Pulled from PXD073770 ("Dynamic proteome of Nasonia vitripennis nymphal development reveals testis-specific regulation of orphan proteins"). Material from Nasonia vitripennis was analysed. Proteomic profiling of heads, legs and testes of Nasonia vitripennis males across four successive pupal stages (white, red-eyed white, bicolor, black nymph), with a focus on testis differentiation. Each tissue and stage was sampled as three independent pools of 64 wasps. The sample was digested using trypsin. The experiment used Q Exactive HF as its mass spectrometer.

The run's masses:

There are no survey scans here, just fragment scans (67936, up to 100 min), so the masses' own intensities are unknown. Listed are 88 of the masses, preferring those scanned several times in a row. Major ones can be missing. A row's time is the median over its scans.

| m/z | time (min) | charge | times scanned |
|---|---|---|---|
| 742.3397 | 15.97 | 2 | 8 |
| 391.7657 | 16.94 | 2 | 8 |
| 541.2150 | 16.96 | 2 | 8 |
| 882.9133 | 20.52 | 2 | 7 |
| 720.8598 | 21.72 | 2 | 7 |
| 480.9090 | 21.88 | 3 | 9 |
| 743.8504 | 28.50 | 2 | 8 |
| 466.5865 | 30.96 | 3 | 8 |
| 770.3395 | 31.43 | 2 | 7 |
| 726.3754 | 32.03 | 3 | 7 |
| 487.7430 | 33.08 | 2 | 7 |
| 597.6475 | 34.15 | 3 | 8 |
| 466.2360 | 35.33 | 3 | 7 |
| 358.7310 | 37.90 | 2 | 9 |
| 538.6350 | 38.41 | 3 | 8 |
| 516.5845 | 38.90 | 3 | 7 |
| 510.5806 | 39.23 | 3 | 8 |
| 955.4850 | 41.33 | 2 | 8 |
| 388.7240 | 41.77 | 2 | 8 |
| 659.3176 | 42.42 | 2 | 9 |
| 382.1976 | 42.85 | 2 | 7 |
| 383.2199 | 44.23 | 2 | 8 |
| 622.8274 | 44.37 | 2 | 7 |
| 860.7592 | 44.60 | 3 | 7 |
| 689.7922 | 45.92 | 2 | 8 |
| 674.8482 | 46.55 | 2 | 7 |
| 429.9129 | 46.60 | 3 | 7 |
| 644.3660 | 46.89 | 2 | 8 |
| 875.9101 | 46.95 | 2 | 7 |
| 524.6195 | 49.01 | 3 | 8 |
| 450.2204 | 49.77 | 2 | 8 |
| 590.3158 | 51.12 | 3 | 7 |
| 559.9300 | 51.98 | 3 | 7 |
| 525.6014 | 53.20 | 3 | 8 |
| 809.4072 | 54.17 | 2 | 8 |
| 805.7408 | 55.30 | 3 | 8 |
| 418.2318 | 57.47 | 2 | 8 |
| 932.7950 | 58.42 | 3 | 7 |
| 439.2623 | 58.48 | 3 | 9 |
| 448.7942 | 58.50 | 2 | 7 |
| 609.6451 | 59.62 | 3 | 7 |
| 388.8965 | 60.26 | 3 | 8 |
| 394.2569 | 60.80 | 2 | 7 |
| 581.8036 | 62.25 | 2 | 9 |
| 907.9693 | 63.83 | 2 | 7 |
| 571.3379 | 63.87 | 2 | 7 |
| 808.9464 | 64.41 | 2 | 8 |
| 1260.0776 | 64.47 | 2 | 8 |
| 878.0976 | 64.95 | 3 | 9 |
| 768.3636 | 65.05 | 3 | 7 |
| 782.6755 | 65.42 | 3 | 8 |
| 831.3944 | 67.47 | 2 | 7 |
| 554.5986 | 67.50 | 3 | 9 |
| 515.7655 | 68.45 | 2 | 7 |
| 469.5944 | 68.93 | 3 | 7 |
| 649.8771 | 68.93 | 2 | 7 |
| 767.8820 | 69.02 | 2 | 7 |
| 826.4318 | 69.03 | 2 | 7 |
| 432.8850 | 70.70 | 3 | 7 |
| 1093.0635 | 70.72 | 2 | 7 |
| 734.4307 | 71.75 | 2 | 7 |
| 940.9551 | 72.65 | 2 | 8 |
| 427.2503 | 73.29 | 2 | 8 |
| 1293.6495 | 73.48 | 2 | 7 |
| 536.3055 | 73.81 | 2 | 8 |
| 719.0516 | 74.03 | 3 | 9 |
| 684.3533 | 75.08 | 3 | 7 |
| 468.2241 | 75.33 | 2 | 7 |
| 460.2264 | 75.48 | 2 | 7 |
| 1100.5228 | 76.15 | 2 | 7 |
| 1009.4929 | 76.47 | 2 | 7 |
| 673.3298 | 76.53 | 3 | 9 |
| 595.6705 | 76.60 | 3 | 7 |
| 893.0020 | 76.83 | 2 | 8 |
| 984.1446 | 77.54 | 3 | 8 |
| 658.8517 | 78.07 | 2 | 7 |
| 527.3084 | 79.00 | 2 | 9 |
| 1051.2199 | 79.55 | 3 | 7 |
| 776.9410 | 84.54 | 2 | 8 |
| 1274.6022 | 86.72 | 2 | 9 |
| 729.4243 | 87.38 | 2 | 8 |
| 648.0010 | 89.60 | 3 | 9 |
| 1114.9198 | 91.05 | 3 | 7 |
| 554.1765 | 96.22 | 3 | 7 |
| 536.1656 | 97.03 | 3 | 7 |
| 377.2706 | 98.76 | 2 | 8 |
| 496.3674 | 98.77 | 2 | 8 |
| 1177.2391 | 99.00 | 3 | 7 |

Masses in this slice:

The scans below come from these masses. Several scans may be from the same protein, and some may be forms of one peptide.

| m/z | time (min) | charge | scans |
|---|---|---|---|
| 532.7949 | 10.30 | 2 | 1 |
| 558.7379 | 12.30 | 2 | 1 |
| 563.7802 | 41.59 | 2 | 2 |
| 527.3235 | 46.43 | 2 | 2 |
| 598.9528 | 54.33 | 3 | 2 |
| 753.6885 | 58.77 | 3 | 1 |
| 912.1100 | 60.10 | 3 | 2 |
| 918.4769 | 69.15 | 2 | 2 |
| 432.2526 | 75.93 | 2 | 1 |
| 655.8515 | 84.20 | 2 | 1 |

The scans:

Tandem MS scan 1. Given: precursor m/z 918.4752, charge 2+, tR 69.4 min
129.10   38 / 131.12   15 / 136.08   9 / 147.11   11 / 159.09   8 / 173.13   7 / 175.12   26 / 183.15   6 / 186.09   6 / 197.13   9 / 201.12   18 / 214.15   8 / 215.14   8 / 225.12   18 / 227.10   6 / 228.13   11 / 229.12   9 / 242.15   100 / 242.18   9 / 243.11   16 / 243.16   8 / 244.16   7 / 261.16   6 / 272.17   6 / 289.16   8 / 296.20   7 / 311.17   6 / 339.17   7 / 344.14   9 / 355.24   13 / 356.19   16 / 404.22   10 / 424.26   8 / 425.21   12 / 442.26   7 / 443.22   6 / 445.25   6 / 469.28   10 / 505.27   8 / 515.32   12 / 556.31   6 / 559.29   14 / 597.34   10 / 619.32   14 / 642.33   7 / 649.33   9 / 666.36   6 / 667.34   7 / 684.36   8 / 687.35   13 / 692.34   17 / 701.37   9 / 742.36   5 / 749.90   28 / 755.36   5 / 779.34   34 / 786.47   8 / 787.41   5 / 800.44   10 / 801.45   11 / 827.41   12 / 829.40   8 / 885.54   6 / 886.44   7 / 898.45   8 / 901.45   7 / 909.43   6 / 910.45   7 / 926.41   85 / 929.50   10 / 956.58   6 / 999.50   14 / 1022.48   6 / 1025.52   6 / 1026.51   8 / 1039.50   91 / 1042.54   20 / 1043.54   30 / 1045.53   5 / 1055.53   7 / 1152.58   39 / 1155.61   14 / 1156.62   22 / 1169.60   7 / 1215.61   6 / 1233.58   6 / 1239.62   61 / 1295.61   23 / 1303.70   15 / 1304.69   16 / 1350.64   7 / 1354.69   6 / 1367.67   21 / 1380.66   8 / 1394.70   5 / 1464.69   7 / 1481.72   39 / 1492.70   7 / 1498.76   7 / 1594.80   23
Peptide call: LQINQSIIFC[Carbamidomethyl]NTTQR - 0.99
Ion assignments: [(173.13, "int SI-CO"), (175.12, "y1"), (201.12, "int SI"), (214.15, "a2"), (225.12, "b2-NH3"), (228.13, "int IN"), (242.15, "b2"), (243.11, "int NQ"), (261.16, "int IF"), (355.24, "b3"), (356.19, "int QIN"), (404.22, "y3"), (442.26, "int QSII"), (443.22, "int INQS"), (469.28, "b4"), (505.27, "y4"), (597.34, "b5"), (619.32, "y5"), (666.36, "b6-H2O"), (667.34, "b6-NH3"), (684.36, "b6"), (779.34, "y6"), (926.41, "y7"), (1022.48, "y8-NH3"), (1039.50, "y8"), (1152.58, "y9"), (1239.62, "y10"), (1350.64, "y11-NH3"), (1367.67, "y11"), (1464.69, "y12-NH3"), (1481.72, "y12"), (1594.80, "y13")]
Probable second peptide in the scan: VEDSTFLNQLQNGVNR/2 at m/z 917.46, with b2 229.12, y2 289.16, b3 344.14, y4 445.25, y5 559.29, y6 687.35, y7 800.44, y9 1042.54

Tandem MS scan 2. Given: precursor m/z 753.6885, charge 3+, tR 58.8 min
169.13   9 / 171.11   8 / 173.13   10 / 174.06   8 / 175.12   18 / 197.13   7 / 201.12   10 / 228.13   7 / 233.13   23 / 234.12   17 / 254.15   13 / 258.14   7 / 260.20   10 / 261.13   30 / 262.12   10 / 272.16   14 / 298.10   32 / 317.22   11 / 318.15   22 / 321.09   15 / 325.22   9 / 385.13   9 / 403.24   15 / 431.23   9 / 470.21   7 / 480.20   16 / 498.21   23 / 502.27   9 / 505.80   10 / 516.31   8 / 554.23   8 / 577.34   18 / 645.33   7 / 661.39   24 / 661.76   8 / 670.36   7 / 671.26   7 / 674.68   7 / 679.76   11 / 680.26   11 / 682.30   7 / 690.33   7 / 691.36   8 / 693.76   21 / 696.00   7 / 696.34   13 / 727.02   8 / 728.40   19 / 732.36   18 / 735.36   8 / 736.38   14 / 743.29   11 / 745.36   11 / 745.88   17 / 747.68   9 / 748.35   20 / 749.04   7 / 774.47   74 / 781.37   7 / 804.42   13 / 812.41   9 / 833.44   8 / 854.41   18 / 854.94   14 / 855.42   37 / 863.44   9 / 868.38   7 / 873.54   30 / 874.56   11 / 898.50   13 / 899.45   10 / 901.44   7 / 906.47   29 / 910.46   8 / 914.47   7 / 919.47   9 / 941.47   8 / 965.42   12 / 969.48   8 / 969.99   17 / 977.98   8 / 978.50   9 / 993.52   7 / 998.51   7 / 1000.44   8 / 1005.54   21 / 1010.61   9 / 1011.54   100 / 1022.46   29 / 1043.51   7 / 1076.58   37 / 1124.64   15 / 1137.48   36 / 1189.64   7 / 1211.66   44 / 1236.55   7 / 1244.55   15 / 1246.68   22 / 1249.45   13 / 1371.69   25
Peptide call: [Acetyl]-MM[Oxidation]TETHMNTNHVLSSGLGLK - 0.95
Ion assignments: [(174.06, "b1"), (228.13, "int GLG"), (258.14, "int SGL"), (260.20, "y2"), (317.22, "y3"), (321.09, "b2"), (505.80, "y10^2"), (661.39, "y7"), (670.36, "y13^2"), (693.76, "b11^2"), (696.00, "y19^3"), (696.34, "y19^3 M+1"), (732.36, "p-CH4SO^3"), (743.29, "b12^2"), (747.68, "p-H2O^3"), (774.47, "y8"), (804.42, "y15^2"), (854.94, "y16^2"), (873.54, "y9"), (910.46, "y17-H2O^2"), (919.47, "y17^2"), (969.99, "y18^2"), (1000.44, "b18^2"), (1010.61, "y10"), (1043.51, "y19^2"), (1124.64, "y11"), (1249.45, "b10")]

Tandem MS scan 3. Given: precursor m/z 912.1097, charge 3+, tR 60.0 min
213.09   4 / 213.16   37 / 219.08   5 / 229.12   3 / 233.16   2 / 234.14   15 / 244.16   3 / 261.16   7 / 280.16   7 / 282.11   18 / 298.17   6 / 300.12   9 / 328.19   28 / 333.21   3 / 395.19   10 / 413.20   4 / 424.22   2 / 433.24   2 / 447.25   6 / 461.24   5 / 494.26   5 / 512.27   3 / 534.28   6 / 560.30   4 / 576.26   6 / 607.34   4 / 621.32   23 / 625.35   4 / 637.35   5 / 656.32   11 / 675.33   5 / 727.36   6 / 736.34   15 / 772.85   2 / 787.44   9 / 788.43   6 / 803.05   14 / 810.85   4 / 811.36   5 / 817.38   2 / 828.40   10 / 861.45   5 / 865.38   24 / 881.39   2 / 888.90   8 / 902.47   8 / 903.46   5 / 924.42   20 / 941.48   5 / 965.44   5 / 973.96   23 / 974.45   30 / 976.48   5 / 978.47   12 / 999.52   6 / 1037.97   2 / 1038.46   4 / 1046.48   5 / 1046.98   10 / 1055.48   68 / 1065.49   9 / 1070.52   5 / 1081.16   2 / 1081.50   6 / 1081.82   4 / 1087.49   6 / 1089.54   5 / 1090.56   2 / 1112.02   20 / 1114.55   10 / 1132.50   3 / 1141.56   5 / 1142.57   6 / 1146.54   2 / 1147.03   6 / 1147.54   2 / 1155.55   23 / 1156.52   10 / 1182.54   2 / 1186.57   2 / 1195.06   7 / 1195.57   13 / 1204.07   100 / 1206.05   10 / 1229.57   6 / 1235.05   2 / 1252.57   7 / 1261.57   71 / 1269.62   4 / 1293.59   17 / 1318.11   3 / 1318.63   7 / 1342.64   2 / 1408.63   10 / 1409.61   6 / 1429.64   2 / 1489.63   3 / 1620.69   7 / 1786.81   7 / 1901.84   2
Peptide call: VIDPSLYVARPDDNNSLEDSSNVSK - 0.99
Ion assignments: [(213.09, "int DP"), (213.16, "b2"), (229.12, "int ID"), (234.14, "y2"), (280.16, "int PSL-H2O"), (282.11, "int DPS-H2O"), (298.17, "int PSL"), (300.12, "int DPS"), (328.19, "b3"), (333.21, "y3"), (413.20, "int IDPS"), (447.25, "y4"), (461.24, "int PSLY"), (494.26, "b5-H2O"), (512.27, "b5"), (534.28, "y5"), (560.30, "int PSLYV"), (607.34, "b6-H2O"), (621.32, "y6"), (625.35, "b6"), (736.34, "y7"), (788.43, "b7"), (803.05, "y22^3"), (810.85, "y15^2"), (811.36, "y15^2 M+1"), (865.38, "y8"), (888.90, "y16^2"), (924.42, "y17^2"), (965.44, "y18-NH3^2"), (973.96, "y18^2"), (974.45, "y18^2 M+1"), (978.47, "y9"), (1046.48, "y19-H2O^2"), (1046.98, "y19-NH3^2"), (1055.48, "y19^2"), (1065.49, "y10"), (1112.02, "y20^2"), (1146.54, "y21-H2O^2"), (1147.03, "y21-NH3^2"), (1155.55, "y21^2"), (1195.06, "y22-H2O^2"), (1195.57, "y22-NH3^2"), (1204.07, "y22^2"), (1252.57, "y23-H2O^2"), (1261.57, "y23^2"), (1293.59, "y12"), (1318.11, "y24^2"), (1408.63, "y13"), (1620.69, "y15")]
Probable second peptide in the scan: IFYEQAEITAPEGEPK/2 at m/z 911.45, with y2 244.16, b2 261.16, b3 424.22, y6 656.32, y7 727.36, y8 828.40, y12 1269.62

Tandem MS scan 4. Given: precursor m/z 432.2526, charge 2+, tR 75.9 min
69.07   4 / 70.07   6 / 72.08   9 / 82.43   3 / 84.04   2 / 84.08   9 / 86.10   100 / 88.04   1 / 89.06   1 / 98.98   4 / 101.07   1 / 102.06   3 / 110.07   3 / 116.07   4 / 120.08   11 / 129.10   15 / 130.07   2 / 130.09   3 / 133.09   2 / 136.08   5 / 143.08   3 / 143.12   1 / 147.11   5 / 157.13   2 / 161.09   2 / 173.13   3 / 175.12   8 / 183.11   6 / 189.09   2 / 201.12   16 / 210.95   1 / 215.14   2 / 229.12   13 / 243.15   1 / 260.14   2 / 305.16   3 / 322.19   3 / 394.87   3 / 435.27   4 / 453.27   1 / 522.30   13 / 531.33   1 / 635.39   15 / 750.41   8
Peptide call: IDLSLFR - 0.99
Ion assignments: [(86.10, "Imm-L/I"), (88.04, "Imm-D"), (120.08, "Imm-F"), (175.12, "y1"), (201.12, "a2"), (229.12, "b2"), (305.16, "y2-NH3"), (322.19, "y2"), (435.27, "y3"), (522.30, "y4"), (635.39, "y5"), (750.41, "y6")]

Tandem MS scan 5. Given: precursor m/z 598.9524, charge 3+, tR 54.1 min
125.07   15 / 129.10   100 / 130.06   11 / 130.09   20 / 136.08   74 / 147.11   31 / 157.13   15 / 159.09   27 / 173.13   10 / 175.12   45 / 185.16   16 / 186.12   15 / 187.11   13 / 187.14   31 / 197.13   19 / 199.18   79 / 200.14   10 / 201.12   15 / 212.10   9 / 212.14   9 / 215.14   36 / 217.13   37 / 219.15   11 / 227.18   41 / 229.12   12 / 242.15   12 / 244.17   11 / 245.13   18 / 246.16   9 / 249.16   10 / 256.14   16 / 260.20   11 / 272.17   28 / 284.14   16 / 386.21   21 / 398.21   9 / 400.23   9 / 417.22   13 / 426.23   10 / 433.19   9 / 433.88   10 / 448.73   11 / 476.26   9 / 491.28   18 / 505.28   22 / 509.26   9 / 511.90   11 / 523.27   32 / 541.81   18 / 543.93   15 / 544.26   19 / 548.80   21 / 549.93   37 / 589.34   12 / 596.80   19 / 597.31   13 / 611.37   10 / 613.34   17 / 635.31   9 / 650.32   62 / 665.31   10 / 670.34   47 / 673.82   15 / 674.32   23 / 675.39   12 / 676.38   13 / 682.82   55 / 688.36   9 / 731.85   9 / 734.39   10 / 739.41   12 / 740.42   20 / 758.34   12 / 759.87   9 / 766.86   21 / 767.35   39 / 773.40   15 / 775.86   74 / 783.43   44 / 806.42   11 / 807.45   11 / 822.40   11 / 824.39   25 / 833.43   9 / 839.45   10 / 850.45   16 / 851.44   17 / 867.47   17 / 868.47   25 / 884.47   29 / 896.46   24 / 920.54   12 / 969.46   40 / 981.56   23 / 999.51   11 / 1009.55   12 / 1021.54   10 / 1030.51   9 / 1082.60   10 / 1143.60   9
Peptide call: FPWGDGNHTLFHNPR - 0.99
Ion assignments: [(159.09, "Imm-W"), (175.12, "y1"), (217.13, "a2"), (245.13, "b2"), (272.17, "y2"), (386.21, "y3"), (523.27, "y4"), (549.93, "y14^3"), (596.80, "y10^2"), (670.34, "y5"), (673.82, "y12-H2O^2"), (674.32, "y12-NH3^2"), (682.82, "y12^2"), (766.86, "y13-H2O^2"), (767.35, "y13-NH3^2"), (775.86, "y13^2"), (783.43, "y6"), (824.39, "y14^2"), (884.47, "y7"), (1021.54, "y8")]

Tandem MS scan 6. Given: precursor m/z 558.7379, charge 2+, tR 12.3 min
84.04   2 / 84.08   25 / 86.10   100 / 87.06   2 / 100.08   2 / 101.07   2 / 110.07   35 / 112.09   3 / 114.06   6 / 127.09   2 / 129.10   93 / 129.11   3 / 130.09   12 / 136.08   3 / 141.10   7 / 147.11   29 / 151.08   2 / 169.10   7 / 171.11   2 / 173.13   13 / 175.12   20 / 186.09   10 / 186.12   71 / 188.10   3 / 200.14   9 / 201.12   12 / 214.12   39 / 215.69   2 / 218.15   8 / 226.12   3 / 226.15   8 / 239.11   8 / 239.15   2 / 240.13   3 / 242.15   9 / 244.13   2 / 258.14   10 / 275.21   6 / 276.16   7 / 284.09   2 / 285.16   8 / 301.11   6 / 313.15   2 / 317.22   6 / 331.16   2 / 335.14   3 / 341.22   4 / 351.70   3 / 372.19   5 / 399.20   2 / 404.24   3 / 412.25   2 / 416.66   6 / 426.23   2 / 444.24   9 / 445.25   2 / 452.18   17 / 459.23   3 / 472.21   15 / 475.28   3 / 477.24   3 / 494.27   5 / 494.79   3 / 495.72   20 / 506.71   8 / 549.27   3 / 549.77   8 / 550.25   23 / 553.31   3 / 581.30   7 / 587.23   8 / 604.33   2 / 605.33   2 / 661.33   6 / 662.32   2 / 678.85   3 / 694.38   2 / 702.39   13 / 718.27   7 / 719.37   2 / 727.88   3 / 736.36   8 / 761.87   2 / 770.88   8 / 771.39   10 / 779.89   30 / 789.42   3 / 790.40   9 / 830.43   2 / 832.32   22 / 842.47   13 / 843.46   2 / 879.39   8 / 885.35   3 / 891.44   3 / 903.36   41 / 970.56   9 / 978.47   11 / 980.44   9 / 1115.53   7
Peptide call: NVANMDHC[Carbamidomethyl]R - 0.99
Ion assignments: [(87.06, "a1"), (110.07, "Imm-H"), (112.09, "Imm-R-NH3"), (129.11, "Imm-R"), (175.12, "y1"), (186.12, "a2"), (214.12, "b2"), (285.16, "b3"), (335.14, "y2"), (399.20, "b4"), (416.66, "y6^2"), (452.18, "y7^2"), (472.21, "y3"), (587.23, "y4"), (718.27, "y5"), (832.32, "y6"), (885.35, "y7-H2O"), (903.36, "y7")]
Probable second peptide in the scan: ISDKIHSTADEAKEK/3 at m/z 557.96, with y1 147.11, b2 201.12, y2 276.16, b4 444.24, y4 475.28, y5 604.33, y7 790.40, y8 891.44, y9 978.47, y10 1115.53

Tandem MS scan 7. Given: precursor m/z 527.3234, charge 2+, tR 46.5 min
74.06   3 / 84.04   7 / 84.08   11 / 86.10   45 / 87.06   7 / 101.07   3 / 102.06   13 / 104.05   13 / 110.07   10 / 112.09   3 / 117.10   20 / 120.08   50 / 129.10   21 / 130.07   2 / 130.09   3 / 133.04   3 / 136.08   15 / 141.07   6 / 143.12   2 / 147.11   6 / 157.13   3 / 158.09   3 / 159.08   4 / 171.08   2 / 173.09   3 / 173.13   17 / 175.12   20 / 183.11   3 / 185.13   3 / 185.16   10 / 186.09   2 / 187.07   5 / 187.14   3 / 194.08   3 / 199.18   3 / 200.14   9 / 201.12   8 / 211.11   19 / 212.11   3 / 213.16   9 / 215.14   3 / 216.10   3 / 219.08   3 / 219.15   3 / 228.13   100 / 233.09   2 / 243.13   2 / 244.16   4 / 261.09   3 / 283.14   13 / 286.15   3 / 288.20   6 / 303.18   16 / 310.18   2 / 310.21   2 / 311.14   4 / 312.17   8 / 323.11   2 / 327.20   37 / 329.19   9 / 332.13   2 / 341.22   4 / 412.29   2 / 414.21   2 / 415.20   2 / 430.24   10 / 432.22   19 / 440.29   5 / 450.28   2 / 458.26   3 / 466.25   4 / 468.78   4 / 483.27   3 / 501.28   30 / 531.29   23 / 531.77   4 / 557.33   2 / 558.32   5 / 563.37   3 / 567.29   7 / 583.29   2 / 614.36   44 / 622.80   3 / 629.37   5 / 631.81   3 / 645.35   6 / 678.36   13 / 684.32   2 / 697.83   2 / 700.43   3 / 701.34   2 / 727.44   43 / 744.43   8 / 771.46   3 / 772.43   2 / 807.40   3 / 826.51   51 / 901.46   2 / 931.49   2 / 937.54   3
Peptide call: VQVIIATPGR - 0.99
Ion assignments: [(74.06, "Imm-T"), (84.04, "Imm-Q-NH3"), (86.10, "Imm-L/I"), (101.07, "Imm-Q"), (112.09, "Imm-R-NH3"), (157.13, "int IA-CO"), (158.09, "y1-NH3"), (173.09, "int AT"), (175.12, "y1"), (185.13, "int IA"), (185.16, "int VI-CO"), (200.14, "a2"), (211.11, "b2-NH3"), (213.16, "int VI"), (228.13, "b2"), (310.18, "b3-NH3"), (312.17, "y3-NH3"), (327.20, "b3"), (329.19, "y3"), (341.22, "int QVI"), (430.24, "y4"), (468.78, "y9-H2O^2"), (483.27, "y5-H2O"), (501.28, "y5"), (614.36, "y6"), (727.44, "y7"), (826.51, "y8"), (937.54, "y9-NH3")]
Probable second peptide in the scan: SLKEVTNEFVEQR/3 at m/z 526.94, with b2 201.12, y2 303.18, y3 432.22, b4 458.26, y4 531.29, b5 557.33, y5 678.36, y6 807.40, b8 901.46

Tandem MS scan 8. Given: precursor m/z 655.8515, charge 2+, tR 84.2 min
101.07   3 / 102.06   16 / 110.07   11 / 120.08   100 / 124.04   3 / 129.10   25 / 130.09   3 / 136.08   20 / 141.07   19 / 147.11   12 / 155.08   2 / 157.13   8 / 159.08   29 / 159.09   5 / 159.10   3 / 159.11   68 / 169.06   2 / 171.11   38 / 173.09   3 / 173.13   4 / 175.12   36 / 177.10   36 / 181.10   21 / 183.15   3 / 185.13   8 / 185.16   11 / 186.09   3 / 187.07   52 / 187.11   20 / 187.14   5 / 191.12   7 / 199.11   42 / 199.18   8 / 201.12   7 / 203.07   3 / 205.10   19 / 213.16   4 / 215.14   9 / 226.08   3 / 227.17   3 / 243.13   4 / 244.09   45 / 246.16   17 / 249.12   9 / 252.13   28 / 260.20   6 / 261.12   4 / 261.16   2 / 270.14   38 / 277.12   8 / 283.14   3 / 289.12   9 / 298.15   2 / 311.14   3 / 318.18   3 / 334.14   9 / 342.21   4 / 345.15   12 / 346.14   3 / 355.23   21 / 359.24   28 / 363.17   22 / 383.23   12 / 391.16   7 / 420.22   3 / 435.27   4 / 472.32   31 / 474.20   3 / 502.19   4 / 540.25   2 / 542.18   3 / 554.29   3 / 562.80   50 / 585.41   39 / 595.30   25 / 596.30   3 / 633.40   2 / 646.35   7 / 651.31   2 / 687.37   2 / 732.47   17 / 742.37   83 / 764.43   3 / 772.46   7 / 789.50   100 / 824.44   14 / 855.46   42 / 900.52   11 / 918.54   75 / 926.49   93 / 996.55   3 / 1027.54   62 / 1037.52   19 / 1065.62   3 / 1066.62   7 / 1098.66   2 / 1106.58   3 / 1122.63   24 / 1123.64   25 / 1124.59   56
Peptide call: SVPTAIFC[Carbamidomethyl]FLR - 0.99
Ion assignments: [(120.08, "Imm-F"), (159.11, "a2"), (175.12, "y1"), (187.11, "b2"), (252.13, "int PTA-H2O"), (270.14, "int PTA"), (383.23, "int PTAI"), (435.27, "y3"), (554.29, "y9-NH3^2"), (562.80, "y9^2"), (595.30, "y4"), (742.37, "y5"), (855.46, "y6"), (926.49, "y7"), (1027.54, "y8"), (1106.58, "y9-H2O"), (1124.59, "y9")]

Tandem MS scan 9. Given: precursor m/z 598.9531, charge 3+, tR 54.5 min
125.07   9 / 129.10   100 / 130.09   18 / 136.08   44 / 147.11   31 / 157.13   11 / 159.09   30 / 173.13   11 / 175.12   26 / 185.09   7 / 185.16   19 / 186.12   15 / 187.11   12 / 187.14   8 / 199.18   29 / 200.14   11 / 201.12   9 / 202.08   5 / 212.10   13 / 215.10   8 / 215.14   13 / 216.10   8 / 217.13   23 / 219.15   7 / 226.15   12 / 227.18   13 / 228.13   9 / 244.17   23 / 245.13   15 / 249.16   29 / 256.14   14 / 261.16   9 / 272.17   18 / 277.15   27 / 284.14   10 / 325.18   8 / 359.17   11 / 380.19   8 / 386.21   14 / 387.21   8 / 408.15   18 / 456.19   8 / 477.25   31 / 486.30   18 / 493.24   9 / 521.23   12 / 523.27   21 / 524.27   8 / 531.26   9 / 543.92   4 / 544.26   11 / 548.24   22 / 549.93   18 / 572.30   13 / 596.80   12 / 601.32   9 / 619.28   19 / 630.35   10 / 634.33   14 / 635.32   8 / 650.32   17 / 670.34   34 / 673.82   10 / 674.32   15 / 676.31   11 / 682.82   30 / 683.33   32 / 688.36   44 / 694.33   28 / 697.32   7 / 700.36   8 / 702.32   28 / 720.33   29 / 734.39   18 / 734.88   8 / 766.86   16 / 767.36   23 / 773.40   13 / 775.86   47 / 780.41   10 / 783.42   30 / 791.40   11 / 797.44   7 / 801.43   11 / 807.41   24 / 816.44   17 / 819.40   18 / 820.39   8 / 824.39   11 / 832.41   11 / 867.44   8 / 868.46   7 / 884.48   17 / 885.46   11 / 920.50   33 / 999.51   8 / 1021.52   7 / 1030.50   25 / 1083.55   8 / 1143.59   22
The same precursor as scan 5 and at about the same time. Recurring here: scan 5's y6, y7, y8, y10^2, y12^2, y13^2, y14^2 and y14^3.
Peptide call: FPWGDGNHTLFHNPR - 0.99
Ion assignments: [(159.09, "Imm-W"), (175.12, "y1"), (217.13, "a2"), (245.13, "b2"), (272.17, "y2"), (386.21, "y3"), (456.19, "int PWGD"), (523.27, "y4"), (549.93, "y14^3"), (596.80, "y10^2"), (670.34, "y5"), (673.82, "y12-H2O^2"), (674.32, "y12-NH3^2"), (682.82, "y12^2"), (683.33, "y12^2 M+1"), (766.86, "y13-H2O^2"), (767.36, "y13-NH3^2"), (775.86, "y13^2"), (783.42, "y6"), (824.39, "y14^2"), (867.44, "y7-NH3"), (884.48, "y7"), (1021.52, "y8")]

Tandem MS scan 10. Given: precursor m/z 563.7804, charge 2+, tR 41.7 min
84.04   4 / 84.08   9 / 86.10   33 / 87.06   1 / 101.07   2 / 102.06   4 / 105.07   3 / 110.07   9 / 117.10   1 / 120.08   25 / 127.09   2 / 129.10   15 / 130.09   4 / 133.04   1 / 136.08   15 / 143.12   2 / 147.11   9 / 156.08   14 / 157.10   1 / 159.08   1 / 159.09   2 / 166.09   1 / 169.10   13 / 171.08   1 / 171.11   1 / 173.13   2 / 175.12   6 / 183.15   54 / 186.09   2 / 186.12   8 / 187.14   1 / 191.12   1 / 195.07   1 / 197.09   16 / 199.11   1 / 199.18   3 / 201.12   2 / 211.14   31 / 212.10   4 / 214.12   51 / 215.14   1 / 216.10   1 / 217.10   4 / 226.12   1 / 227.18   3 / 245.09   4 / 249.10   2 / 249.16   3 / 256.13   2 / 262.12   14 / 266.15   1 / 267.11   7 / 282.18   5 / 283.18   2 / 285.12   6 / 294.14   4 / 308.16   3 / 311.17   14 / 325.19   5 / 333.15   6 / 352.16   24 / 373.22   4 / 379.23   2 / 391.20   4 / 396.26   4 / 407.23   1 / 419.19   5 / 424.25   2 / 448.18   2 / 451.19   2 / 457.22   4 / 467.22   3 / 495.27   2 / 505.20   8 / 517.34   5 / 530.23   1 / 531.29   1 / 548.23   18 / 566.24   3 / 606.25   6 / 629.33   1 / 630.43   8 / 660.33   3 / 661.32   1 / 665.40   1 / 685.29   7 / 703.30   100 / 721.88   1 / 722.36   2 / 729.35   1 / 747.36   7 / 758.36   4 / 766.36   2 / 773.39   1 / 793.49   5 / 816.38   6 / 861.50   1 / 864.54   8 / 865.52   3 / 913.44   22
Peptide call: VNPLPTGYEH - 0.99
Ion assignments: [(84.04, "Imm-E-H2O"), (86.10, "Imm-L/I"), (87.06, "Imm-N"), (102.06, "Imm-E"), (110.07, "Imm-H"), (136.08, "Imm-Y"), (156.08, "y1"), (159.08, "int TG"), (171.11, "int PT-CO"), (183.15, "int PL-CO"), (186.12, "a2"), (197.09, "b2-NH3"), (199.11, "int PT"), (211.14, "int PL"), (212.10, "int NP"), (214.12, "b2"), (256.13, "int PTG"), (267.11, "y2-H2O"), (283.18, "a3"), (285.12, "y2"), (294.14, "b3-NH3"), (311.17, "b3"), (325.19, "int NPL"), (352.16, "y6^2"), (396.26, "a4"), (407.23, "b4-NH3"), (419.19, "int PTGY"), (424.25, "b4"), (448.18, "y3"), (457.22, "y8^2"), (505.20, "y4"), (548.23, "int PTGYE"), (606.25, "y5"), (629.33, "int PLPTGY"), (685.29, "y6-H2O"), (703.30, "y6"), (816.38, "y7"), (913.44, "y8")]

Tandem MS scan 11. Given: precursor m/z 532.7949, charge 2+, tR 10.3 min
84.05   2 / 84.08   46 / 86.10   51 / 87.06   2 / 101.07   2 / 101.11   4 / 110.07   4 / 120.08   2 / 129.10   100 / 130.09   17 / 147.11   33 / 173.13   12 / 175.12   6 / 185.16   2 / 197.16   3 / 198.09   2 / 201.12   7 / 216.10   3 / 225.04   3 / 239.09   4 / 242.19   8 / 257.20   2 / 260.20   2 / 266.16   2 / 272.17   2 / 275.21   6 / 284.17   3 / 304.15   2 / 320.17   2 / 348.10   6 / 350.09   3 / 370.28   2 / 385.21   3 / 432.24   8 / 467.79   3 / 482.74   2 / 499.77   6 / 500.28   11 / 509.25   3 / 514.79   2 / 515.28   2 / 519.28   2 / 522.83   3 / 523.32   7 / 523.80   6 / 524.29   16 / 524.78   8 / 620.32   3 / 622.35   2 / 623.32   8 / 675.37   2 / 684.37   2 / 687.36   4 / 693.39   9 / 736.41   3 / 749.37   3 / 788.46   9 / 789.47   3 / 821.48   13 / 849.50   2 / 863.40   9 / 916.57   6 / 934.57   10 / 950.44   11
Peptide call: QSLITHTHK - 0.99
Ion assignments: [(84.05, "Imm-Q-NH3"), (84.08, "Imm-K-NH3"), (86.10, "Imm-L/I"), (101.07, "a1"), (101.11, "Imm-K"), (110.07, "Imm-H"), (129.10, "y1-H2O"), (130.09, "y1-NH3"), (147.11, "y1"), (198.09, "b2-H2O"), (216.10, "b2"), (266.16, "y2-H2O"), (284.17, "y2"), (385.21, "y3"), (524.29, "p-NH3^2"), (623.32, "y5"), (736.41, "y6"), (849.50, "y7")]

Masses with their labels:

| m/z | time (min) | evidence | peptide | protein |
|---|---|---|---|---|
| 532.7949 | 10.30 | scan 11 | QSLITHTHK | ADP-ribosylhydrolase ARH3 (A0A7M7GCV5) |
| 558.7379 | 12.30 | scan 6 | NVANMDHC[Carbamidomethyl]R | RNA helicase (A0A7M7TBZ7) |
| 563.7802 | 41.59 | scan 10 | VNPLPTGYEH | Cytochrome c oxidase subunit (A0A7M6UDF8) |
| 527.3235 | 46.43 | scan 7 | VQVIIATPGR | RNA helicase (A0A7M7TBZ7) |
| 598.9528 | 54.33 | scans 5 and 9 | FPWGDGNHTLFHNPR | Cytochrome c oxidase subunit (A0A7M6UDF8) |
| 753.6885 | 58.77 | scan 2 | [Acetyl]-MM[Oxidation]TETHMNTNHVLSSGLGLK | RNA helicase (A0A7M7TBZ7) |
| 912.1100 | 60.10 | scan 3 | VIDPSLYVARPDDNNSLEDSSNVSK | RNA helicase (A0A7M7TBZ7) |
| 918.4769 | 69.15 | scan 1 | LQINQSIIFC[Carbamidomethyl]NTTQR | RNA helicase (A0A7M7TBZ7) |
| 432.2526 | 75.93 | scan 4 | IDLSLFR | ADP-ribosylhydrolase ARH3 (A0A7M7GCV5) |
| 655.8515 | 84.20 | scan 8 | SVPTAIFC[Carbamidomethyl]FLR | ADP-ribosylhydrolase ARH3 (A0A7M7GCV5) |

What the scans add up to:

- Scans 1, 2, 3, 6 and 7: 5 peptides of RNA helicase (100119050, A0A7M7TBZ7). These scans cover residues 1-20, 174-183, 191-199, 290-304 and 421-445 of its 445 residues.
- Scans 4, 8 and 11: 3 peptides of ADP-ribosylhydrolase ARH3 (100123923, A0A7M7GCV5). These scans cover residues 4-10, 165-173 and 266-276 of its 357 residues.
- Scans 5, 9 and 10: 2 peptides of Cytochrome c oxidase subunit (100114074, A0A7M6UDF8). These scans cover residues 80-104 of its 104 residues.